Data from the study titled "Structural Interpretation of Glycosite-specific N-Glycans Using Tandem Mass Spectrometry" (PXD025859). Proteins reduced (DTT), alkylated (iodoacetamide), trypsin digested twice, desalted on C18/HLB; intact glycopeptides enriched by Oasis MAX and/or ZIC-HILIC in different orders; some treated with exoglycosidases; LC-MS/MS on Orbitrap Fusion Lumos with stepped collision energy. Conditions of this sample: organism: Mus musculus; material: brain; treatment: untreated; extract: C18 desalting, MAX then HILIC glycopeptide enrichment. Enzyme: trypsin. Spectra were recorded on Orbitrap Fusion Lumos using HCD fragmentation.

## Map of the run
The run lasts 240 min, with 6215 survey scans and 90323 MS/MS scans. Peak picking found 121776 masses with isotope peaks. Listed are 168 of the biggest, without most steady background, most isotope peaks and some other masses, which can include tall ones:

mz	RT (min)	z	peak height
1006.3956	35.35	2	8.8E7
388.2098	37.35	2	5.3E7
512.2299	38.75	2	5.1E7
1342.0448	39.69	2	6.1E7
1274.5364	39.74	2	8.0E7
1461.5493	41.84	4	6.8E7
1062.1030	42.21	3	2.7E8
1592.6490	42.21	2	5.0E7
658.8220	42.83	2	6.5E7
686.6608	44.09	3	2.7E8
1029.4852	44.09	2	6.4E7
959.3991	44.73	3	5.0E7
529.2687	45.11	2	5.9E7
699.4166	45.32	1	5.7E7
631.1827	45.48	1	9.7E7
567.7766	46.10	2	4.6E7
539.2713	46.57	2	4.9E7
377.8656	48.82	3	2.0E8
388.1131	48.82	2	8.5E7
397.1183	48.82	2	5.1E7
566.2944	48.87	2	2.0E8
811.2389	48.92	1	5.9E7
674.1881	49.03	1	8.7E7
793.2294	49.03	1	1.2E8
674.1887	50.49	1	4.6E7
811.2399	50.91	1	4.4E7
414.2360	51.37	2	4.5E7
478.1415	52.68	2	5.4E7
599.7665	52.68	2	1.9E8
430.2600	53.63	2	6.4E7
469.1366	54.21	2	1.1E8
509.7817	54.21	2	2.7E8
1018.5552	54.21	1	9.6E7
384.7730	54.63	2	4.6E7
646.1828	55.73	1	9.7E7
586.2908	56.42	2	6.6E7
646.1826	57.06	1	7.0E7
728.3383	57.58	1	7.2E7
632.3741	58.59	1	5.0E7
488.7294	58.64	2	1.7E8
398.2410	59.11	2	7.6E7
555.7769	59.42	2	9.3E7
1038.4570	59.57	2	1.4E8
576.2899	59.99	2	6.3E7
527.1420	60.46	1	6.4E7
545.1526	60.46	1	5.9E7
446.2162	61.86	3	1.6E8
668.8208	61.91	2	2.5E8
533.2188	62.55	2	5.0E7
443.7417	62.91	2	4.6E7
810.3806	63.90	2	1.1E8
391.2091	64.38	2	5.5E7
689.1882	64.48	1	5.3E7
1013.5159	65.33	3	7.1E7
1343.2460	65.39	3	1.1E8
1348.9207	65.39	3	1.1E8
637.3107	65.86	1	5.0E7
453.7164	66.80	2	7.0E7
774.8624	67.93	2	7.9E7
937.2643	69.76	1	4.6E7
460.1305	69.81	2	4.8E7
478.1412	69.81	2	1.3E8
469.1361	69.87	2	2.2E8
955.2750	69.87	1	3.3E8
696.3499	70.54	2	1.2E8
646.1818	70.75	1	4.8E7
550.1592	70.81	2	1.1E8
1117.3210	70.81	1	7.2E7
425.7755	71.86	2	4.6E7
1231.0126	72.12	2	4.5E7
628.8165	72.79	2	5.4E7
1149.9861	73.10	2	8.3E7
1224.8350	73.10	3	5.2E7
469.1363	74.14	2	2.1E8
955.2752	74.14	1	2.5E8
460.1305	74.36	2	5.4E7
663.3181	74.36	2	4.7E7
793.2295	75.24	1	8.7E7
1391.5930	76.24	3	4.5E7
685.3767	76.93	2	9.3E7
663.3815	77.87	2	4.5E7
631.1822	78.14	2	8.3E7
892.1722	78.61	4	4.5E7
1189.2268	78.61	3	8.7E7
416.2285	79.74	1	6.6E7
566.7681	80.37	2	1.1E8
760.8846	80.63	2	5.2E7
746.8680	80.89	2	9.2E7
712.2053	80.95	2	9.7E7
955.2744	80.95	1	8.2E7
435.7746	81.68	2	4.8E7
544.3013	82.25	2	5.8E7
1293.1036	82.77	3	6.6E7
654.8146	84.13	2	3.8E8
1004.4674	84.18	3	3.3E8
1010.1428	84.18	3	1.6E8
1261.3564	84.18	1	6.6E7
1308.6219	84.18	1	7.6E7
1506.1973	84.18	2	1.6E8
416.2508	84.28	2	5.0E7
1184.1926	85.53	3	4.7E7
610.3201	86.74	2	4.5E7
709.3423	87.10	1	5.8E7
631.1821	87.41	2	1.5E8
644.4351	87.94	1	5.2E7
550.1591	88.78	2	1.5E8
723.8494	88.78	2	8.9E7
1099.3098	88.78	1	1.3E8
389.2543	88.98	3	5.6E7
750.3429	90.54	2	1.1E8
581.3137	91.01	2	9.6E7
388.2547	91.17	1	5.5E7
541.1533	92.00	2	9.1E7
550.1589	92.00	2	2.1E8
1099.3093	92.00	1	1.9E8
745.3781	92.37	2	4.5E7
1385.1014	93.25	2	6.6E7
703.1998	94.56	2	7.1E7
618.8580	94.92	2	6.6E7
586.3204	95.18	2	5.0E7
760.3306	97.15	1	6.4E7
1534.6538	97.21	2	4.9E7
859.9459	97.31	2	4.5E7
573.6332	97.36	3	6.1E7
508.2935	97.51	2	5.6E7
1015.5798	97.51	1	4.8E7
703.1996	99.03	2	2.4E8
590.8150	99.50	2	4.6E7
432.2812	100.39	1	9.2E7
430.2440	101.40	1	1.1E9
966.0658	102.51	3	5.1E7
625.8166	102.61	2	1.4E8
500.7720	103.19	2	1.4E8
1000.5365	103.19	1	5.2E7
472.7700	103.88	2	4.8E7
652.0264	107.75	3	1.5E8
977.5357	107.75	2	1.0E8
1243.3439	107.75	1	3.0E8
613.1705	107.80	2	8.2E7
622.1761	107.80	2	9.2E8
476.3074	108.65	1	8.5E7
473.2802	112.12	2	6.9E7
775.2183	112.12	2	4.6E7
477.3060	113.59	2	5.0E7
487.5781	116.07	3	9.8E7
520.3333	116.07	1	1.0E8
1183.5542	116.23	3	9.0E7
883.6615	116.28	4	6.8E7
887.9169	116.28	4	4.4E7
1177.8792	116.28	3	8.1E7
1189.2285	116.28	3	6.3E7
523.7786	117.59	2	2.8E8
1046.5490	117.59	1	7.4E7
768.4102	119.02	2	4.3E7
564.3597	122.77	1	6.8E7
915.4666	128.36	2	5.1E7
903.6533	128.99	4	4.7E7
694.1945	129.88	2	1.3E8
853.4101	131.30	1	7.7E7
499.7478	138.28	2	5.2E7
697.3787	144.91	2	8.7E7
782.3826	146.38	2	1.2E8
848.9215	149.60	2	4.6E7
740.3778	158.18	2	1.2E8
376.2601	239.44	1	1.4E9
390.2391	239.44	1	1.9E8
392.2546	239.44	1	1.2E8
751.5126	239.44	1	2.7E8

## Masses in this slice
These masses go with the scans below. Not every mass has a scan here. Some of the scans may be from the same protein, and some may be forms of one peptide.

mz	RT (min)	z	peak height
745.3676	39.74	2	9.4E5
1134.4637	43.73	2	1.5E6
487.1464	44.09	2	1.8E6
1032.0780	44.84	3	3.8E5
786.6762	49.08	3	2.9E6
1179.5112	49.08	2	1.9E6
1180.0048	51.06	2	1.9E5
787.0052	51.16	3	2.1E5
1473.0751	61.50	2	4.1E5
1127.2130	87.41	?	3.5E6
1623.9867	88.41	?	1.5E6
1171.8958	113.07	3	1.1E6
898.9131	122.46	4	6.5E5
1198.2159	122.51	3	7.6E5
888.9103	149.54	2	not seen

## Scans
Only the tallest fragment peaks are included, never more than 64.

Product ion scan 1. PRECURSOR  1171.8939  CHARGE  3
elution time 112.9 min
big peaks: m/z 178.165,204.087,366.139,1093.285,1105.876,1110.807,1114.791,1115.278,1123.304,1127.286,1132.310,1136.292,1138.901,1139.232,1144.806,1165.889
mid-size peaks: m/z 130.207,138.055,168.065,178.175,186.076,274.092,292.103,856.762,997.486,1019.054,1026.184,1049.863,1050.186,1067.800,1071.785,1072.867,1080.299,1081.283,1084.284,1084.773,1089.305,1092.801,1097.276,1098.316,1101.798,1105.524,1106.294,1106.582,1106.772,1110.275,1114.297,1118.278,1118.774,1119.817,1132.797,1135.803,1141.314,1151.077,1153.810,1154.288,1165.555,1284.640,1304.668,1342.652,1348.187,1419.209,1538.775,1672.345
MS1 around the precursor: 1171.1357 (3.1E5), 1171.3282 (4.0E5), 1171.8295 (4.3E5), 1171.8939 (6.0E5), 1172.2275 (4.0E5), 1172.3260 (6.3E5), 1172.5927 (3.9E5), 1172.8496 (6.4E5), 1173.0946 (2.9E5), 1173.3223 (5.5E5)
Fragment ions:
1019.05 → y20++
1049.86 → y30+++
1138.90 → precursor-H3PO4+++
1139.23 → precursor-H3PO4+++ isotope
1151.08 → y22++
1165.56 → precursor-H2O+++
1165.89 → precursor-NH3+++
1348.19 → y26++
Proposed peptide: T(+79.97)PSPPEEPSPLPS(+79.97)PTASPNHTLAPASPAPVRPR isolated at M+1
Match confidence: 30%
Other contenders: TPS(+79.97)PPEEPSPLPS(+79.97)PTASPNHTLAPASPAPVRPR isolated at M+1 (prob. 20%)
Too few site-determining ions to place the modification firmly.
Source protein: Amphiphysin (Amph, Q7TQF7), if the peptide is right

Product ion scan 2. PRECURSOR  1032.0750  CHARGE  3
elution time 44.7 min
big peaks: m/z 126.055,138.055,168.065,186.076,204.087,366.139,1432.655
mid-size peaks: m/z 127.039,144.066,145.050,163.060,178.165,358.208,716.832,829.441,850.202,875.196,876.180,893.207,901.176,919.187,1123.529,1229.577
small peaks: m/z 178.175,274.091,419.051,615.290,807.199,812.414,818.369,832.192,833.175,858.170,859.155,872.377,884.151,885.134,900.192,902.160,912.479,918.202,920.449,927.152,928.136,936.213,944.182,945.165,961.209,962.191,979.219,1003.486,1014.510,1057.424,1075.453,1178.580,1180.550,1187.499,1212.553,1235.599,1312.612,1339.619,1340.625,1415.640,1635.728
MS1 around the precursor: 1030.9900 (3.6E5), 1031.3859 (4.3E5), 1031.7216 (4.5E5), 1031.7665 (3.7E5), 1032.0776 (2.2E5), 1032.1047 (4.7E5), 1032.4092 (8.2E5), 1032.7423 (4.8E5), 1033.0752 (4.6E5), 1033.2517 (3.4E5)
Fragment ions: no ion series assigned
Proposed peptide: no reliable match

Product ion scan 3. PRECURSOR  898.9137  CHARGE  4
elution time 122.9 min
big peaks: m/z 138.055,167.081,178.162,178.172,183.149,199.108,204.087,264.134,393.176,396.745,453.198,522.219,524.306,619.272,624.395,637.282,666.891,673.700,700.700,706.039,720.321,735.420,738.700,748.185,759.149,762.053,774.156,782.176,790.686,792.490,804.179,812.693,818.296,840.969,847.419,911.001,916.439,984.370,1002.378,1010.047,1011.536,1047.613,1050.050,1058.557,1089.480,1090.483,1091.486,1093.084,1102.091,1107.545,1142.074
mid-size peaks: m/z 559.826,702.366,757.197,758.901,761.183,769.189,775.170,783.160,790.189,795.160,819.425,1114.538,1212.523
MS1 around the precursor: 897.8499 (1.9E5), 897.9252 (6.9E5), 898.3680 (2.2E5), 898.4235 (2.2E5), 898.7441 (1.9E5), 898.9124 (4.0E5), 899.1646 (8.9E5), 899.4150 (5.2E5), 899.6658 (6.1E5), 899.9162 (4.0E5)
Fragment ions:
199.11 → b2
396.75 → y7++
453.20 → internal-PPEE
524.31 → y10++
559.83 → y11++
624.40 → y5
637.28 → internal-PPEEPS
666.89 → y13++
720.32 → b7-H3PO4
735.42 → y14++
792.49 → y7
818.30 → b7
840.97 → y16++
911.00 → y18-H3PO4++
984.37 → b9-H2O
1002.38 → b9
1010.05 → y20-H3PO4++
1047.61 → y10
1114.54 → b11-H3PO4
1142.07 → y22-H3PO4++
1212.52 → b11
Proposed peptide: TPS(+79.97)PPEEPSPLPS(+79.97)PTAS(+79.97)PNHTLAPASPAPVRPR
Match confidence: 70%
Other contenders: TPS(+79.97)PPEEPS(+79.97)PLPSPTAS(+79.97)PNHTLAPASPAPVRPR (prob. 5%); T(+79.97)PSPPEEPSPLPS(+79.97)PTAS(+79.97)PNHTLAPASPAPVRPR (prob. 5%)
Too few site-determining ions to place the modification firmly.
Source protein: Amphiphysin (Amph, Q7TQF7)

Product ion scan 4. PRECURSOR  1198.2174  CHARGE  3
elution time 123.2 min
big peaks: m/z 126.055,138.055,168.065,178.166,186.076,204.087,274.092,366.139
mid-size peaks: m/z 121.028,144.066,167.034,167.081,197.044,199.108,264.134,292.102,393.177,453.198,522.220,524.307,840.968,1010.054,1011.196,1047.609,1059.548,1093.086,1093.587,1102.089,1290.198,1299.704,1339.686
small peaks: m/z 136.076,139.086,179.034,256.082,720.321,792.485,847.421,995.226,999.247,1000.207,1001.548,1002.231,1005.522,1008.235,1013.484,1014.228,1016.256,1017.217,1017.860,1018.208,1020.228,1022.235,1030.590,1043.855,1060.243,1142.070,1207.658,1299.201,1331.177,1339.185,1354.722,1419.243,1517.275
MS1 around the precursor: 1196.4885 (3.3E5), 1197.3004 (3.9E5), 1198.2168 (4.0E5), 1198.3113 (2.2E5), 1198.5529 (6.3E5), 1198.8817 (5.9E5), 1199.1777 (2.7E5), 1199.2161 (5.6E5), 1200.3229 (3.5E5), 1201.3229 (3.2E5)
Fragment ions:
199.11 → b2
524.31 → y10++
720.32 → b7-H3PO4
792.49 → y7
840.97 → y16++
1010.05 → y20-H3PO4++
1047.61 → y10
1142.07 → y22-H3PO4++
1339.19 → y26-H3PO4++
1339.69 → y26-H3PO4++ isotope
Proposed peptide: TPS(+79.97)PPEEPSPLPS(+79.97)PTAS(+79.97)PNHTLAPASPAPVRPR
Match confidence: 20%
Other contenders: TPS(+79.97)PPEEPS(+79.97)PLPSPTAS(+79.97)PNHTLAPASPAPVRPR (prob. 20%); TPS(+79.97)PPEEPSPLPS(+79.97)PT(+79.97)ASPNHTLAPASPAPVRPR (prob. 5%)
Too few site-determining ions to place the modification firmly.
Source protein: Amphiphysin (Amph, Q7TQF7), if the peptide is right

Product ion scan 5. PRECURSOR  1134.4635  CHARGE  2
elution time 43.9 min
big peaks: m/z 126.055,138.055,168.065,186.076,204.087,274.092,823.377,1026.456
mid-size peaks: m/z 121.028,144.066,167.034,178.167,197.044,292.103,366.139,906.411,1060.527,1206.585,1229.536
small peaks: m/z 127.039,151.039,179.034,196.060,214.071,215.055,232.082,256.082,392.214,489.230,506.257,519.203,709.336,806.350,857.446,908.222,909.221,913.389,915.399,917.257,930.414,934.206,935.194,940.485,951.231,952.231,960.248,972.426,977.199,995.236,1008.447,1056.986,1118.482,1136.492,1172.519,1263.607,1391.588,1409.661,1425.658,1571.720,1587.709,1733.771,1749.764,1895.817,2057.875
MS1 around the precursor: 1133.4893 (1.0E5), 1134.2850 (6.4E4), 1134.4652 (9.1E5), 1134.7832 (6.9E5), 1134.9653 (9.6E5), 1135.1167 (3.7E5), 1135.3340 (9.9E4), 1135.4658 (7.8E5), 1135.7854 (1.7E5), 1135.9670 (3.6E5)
Fragment ions:
138.06 → oxonium HexNAc fragment
144.07 → oxonium HexNAc fragment
168.07 → oxonium HexNAc-2H2O
186.08 → oxonium HexNAc-H2O
204.09 → oxonium HexNAc
366.14 → oxonium HexHexNAc
392.21 → y4
489.23 → y5-NH3
506.26 → y5
519.20 → b5
823.38 → Y0
1026.46 → Y1
1172.52 → Y1+Fuc
1229.54 → Y2
1391.59 → Y3
Proposed peptide: TSENSSAK plus an N-glycan near 1445 Da; its composition is open
Match confidence: 90%
Source protein: Testis-specific gene 13 protein (TSGA13, Q96PP4, Homo sapiens)

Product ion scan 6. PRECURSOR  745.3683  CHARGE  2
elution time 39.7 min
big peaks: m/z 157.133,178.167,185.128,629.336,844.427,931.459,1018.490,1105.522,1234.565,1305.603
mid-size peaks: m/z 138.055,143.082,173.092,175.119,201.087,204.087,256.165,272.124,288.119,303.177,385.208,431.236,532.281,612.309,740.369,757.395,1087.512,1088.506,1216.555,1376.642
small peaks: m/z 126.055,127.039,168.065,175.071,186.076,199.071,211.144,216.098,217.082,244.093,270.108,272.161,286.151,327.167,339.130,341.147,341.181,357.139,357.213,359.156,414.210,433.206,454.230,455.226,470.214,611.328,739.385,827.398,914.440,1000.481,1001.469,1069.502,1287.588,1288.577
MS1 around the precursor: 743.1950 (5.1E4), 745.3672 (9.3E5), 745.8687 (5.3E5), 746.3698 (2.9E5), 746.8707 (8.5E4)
Fragment ions:
143.08 → internal-AA
157.13 → a2
173.09 → internal-AE-CO
175.07 → internal-SS
175.12 → y1
185.13 → b2
199.07 → internal-ES-H2O
201.09 → internal-AE
216.10 → internal-SQ
217.08 → internal-ES
256.17 → b3
270.11 → internal-AES-H2O
272.12 → internal-AAE
286.15 → y2-NH3
288.12 → internal-AES
303.18 → y2
327.17 → internal-QPT
357.21 → a4
359.16 → internal-AAES
385.21 → b4
414.21 → y3-NH3
431.24 → y3
454.23 → b5-H2O
455.23 → internal-QPTQ
532.28 → y4
611.33 → y5-H2O
612.31 → y5-NH3
629.34 → y5
739.39 → y6-H2O
740.37 → y6-NH3
757.40 → y6
827.40 → y7-NH3
844.43 → y7
914.44 → y8-NH3
931.46 → y8
1000.48 → y9-H2O
1001.47 → y9-NH3
1018.49 → y9
1087.51 → y10-H2O
1088.51 → y10-H2O isotope
1105.52 → y10
1216.56 → y11-H2O
1234.57 → y11
1287.59 → y12-H2O
1288.58 → y12-NH3
1305.60 → y12
1376.64 → y13
Proposed peptide: LAAESSSSQPTQQR
Match confidence: 99%
Source protein: Dystrobrevin alpha (Dtna, Q9D2N4)

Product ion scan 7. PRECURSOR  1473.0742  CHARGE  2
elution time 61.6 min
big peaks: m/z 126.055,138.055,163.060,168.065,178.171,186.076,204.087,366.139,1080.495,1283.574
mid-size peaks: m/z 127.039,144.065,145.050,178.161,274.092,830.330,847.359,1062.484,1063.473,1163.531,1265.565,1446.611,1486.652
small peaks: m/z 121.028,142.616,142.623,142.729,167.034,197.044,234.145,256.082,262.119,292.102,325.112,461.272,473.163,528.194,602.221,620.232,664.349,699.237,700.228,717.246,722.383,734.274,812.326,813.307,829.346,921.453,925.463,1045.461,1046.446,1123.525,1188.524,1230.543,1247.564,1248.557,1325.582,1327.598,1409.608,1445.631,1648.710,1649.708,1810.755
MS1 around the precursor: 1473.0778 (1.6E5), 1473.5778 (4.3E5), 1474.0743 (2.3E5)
Fragment ions:
138.06 → oxonium HexNAc fragment
144.07 → oxonium HexNAc fragment
168.07 → oxonium HexNAc-2H2O
186.08 → oxonium HexNAc-H2O
204.09 → oxonium HexNAc
234.15 → y2
262.12 → internal-NF
366.14 → oxonium HexHexNAc
461.27 → y4
473.16 → b4
528.19 → oxonium Hex2HexNAc
602.22 → b5-H2O
620.23 → b5
717.25 → b6-NH3
722.38 → y6
734.27 → b6
829.35 → b7-H2O
830.33 → b7-NH3
847.36 → b7
1080.50 → Y0
1283.57 → Y1
1486.65 → Y2
1648.71 → Y3
1649.71 → Y3 isotope
1810.76 → Y4
Proposed peptide: ENDNFNISK, glycosylated (about 1865 Da of glycan, composition uncertain)
Match confidence: 90%
Source protein: Plexin-C1 (Plxnc1, Q9QZC2)

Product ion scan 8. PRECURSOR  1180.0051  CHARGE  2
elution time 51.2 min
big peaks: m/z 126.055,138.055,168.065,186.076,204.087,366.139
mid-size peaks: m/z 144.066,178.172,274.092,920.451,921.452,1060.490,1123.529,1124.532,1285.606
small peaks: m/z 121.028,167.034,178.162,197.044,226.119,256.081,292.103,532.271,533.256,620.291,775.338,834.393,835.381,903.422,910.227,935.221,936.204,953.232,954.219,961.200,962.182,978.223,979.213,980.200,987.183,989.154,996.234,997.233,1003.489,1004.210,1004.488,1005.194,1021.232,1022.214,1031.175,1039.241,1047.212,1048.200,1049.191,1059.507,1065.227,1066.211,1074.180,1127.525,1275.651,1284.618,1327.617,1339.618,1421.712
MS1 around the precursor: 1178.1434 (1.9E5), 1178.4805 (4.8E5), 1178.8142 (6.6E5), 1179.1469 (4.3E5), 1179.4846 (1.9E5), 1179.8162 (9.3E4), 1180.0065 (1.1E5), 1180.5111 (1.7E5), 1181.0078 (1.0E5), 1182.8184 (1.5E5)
Fragment ions: no ion series assigned
Proposed peptide: no reliable match

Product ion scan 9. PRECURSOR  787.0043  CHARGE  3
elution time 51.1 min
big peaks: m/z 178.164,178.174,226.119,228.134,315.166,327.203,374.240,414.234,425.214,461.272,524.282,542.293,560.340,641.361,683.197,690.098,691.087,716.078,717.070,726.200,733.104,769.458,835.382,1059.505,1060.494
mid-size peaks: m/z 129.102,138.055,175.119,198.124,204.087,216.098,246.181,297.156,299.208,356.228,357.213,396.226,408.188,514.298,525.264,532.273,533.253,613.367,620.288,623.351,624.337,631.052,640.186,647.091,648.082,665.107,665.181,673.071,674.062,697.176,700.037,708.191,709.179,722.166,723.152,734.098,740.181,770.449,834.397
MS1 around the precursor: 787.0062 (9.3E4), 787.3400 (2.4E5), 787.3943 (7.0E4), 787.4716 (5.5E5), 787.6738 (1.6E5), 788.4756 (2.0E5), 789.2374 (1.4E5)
Fragment ions:
129.10 → y1-H2O
533.25 → y5
620.29 → y6
835.38 → y8
1060.49 → y10
Proposed peptide: DGGGENTDEAQPQPQSQSPSSN(+0.98)K
Match confidence: 45%
Source protein: Serine/threonine-protein phosphatase 2A 56 kDa regulatory subunit (Ppp2r5d, Q7TNL5), if the peptide is right

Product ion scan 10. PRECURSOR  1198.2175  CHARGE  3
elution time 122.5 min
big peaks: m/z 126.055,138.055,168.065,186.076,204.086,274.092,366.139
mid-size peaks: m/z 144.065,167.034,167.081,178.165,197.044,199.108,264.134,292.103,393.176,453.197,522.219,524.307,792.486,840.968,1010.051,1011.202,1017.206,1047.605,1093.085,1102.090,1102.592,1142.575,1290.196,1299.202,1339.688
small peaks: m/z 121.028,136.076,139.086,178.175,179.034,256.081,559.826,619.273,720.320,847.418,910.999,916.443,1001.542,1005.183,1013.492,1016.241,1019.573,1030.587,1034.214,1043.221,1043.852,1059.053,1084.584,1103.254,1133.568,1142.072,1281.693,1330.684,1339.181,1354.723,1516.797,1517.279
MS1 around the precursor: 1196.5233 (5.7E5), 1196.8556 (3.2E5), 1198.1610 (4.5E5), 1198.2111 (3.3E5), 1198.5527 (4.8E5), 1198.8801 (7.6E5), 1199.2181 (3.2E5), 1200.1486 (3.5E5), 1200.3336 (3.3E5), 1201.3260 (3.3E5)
Fragment ions:
199.11 → b2
524.31 → y10++
559.83 → y11++
720.32 → b7-H3PO4
792.49 → y7
840.97 → y16++
911.00 → y18-H3PO4++
1010.05 → y20-H3PO4++
1030.59 → y10-NH3
1047.61 → y10
1142.07 → y22-H3PO4++
1142.58 → y22-H3PO4++ isotope
1339.18 → y26-H3PO4++
1339.69 → y26-H3PO4++ isotope
Proposed peptide: TPS(+79.97)PPEEPSPLPS(+79.97)PTAS(+79.97)PNHTLAPASPAPVRPR
Match confidence: 40%
Other contenders: TPS(+79.97)PPEEPS(+79.97)PLPSPTAS(+79.97)PNHTLAPASPAPVRPR (prob. 35%)
Too few site-determining ions to place the modification firmly.
Source protein: Amphiphysin (Amph, Q7TQF7), if the peptide is right

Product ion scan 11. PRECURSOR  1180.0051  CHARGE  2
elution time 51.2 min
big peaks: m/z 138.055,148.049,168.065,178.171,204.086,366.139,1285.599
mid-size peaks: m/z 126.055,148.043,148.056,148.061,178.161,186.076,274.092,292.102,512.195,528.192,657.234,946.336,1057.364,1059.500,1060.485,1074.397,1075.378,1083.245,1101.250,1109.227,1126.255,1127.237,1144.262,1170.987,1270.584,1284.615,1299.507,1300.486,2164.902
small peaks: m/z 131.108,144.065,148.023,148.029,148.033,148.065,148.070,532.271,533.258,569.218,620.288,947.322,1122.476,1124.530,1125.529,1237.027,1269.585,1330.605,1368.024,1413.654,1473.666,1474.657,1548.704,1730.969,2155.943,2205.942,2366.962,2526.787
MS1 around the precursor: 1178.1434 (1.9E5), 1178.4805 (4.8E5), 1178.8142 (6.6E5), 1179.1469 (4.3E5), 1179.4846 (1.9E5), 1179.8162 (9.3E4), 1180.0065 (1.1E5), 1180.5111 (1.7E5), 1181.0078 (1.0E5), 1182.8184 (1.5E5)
Fragment ions: no ion series assigned
Proposed peptide: no peptide assigned

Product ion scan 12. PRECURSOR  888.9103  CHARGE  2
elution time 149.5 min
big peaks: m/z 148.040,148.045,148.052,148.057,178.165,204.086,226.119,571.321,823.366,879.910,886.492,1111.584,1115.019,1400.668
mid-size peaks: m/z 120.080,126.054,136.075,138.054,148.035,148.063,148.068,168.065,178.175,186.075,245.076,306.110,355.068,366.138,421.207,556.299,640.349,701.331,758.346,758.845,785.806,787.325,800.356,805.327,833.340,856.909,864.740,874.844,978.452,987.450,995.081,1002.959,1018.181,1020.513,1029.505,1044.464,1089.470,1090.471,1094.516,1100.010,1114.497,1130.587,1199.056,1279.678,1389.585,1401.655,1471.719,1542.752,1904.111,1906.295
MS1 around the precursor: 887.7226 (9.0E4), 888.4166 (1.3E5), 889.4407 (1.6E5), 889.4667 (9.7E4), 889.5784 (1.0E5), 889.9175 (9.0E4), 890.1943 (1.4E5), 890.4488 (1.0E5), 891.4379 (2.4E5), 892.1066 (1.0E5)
Fragment ions:
120.08 → imm. F
306.11 → b3
701.33 → b14++
758.85 → b15++
823.37 → b16++
856.91 → precursor-CH4SO++
879.91 → precursor-H2O++
1400.67 → y13
1401.66 → b14
1471.72 → y14
1542.75 → y15
Proposed peptide: SM(+15.99)AASGN(+0.98)LGHTPFLDEL
Match confidence: 60%
Source protein: Cytochrome b-c1 complex subunit 2, mitochondrial (Uqcrc2, Q9DB77), if the peptide is right

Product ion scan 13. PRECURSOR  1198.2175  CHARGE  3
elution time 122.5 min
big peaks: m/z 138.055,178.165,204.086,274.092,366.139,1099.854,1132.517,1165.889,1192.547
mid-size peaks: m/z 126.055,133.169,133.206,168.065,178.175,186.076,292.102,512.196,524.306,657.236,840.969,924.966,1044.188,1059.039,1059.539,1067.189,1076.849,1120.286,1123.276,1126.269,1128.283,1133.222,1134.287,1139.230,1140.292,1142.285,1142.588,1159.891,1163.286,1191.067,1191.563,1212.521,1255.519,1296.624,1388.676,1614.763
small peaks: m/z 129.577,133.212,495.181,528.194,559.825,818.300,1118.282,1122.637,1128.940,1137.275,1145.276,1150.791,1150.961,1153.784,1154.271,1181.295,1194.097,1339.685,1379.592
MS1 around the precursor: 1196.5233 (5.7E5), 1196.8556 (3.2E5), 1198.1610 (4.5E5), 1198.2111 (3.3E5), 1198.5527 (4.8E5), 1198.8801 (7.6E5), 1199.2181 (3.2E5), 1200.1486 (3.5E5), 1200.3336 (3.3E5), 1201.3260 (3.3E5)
Fragment ions:
524.31 → y10++
559.83 → y11++
818.30 → b7
840.97 → y16++
1059.04 → y20++
1059.54 → y20++ isotope
1191.07 → y22++
1191.56 → y22++ isotope
1192.55 → precursor-NH3+++
1212.52 → b11
Proposed peptide: T(+79.97)PSPPEEPSPLPS(+79.97)PTAS(+79.97)PNHTLAPASPAPVRPR
Match confidence: 30%
Other contenders: TPS(+79.97)PPEEPSPLPS(+79.97)PTAS(+79.97)PNHTLAPASPAPVRPR (prob. 15%); T(+79.97)PSPPEEPSPLPS(+79.97)PT(+79.97)ASPNHTLAPASPAPVRPR (prob. 5%)
Too few site-determining ions to place the modification firmly.
Source protein: Amphiphysin (Amph, Q7TQF7), if the peptide is right

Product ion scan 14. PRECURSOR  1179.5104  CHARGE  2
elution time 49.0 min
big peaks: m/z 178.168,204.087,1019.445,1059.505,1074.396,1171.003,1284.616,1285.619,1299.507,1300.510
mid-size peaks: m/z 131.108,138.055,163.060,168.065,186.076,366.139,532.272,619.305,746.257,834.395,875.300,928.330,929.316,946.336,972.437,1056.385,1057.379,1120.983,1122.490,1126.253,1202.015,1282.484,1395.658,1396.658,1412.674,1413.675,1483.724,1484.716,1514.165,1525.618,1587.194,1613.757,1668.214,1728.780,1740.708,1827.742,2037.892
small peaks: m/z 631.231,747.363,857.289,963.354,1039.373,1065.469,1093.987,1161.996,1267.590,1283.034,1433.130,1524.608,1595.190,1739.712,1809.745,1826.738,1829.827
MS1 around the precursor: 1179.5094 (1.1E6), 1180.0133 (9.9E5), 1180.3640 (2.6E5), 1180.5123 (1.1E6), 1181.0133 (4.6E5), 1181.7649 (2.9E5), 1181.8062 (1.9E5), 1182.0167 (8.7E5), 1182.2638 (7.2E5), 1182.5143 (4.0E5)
Fragment ions:
532.27 → y5
619.31 → y6
631.23 → b7
746.26 → b8
747.36 → y7
834.40 → y8
857.29 → b9-H2O
875.30 → b9
928.33 → b10-H2O
929.32 → b10-NH3
946.34 → b10
1056.39 → b11-H2O
1057.38 → b11-NH3
1059.51 → y10
1074.40 → b11
1171.00 → precursor-NH3++
1267.59 → y12-NH3
1282.48 → b13-NH3
1284.62 → y12
1285.62 → y12 isotope
1299.51 → b13
1300.51 → b13 isotope
1395.66 → y13-NH3
1396.66 → y13-NH3 isotope
1412.67 → y13
1413.68 → y13 isotope
1483.72 → y14
1484.72 → y14 isotope
1524.61 → b15
1525.62 → b15 isotope
1739.71 → b17
1826.74 → b18
Proposed peptide: DGGGENTDEAQPQPQSQSPSSNK
Match confidence: 90%
Source protein: Serine/threonine-protein phosphatase 2A 56 kDa regulatory subunit (Ppp2r5d, Q7TNL5)

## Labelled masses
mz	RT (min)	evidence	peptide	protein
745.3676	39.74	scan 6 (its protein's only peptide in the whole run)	LAAESSSSQPTQQR	Dtna (rests on one peptide)
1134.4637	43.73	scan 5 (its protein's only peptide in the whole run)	TSENSSAK with an N-glycan of about 1445 Da, composition not settled	TSGA13 (rests on one peptide)
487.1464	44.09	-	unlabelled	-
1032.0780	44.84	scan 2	unlabelled	-
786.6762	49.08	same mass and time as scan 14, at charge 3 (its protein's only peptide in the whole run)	DGGGENTDEAQPQPQSQSPSSNK	Ppp2r5d (rests on one peptide)
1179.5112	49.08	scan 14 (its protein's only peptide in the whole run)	DGGGENTDEAQPQPQSQSPSSNK	Ppp2r5d (rests on one peptide)
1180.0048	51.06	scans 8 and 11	unlabelled	-
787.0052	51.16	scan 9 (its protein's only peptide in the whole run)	DGGGENTDEAQPQPQSQSPSSN(+0.98)K (only a guess)	Ppp2r5d, if the peptide is right (rests on one peptide)
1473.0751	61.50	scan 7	ENDNFNISK, glycosylated (about 1865 Da of glycan, composition uncertain)	Plxnc1
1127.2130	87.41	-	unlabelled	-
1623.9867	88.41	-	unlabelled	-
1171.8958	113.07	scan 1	T(+79.97)PSPPEEPSPLPS(+79.97)PTASPNHTLAPASPAPVRPR isolated at M+1 (only a guess)	Amph, if the peptide is right
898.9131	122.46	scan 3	TPS(+79.97)PPEEPSPLPS(+79.97)PTAS(+79.97)PNHTLAPASPAPVRPR (site uncertain)	Amph
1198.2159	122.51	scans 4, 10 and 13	TPS(+79.97)PPEEPSPLPS(+79.97)PTAS(+79.97)PNHTLAPASPAPVRPR (only a guess)	Amph, if the peptide is right
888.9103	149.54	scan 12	SM(+15.99)AASGN(+0.98)LGHTPFLDEL (uncertain)	Uqcrc2, if the peptide is right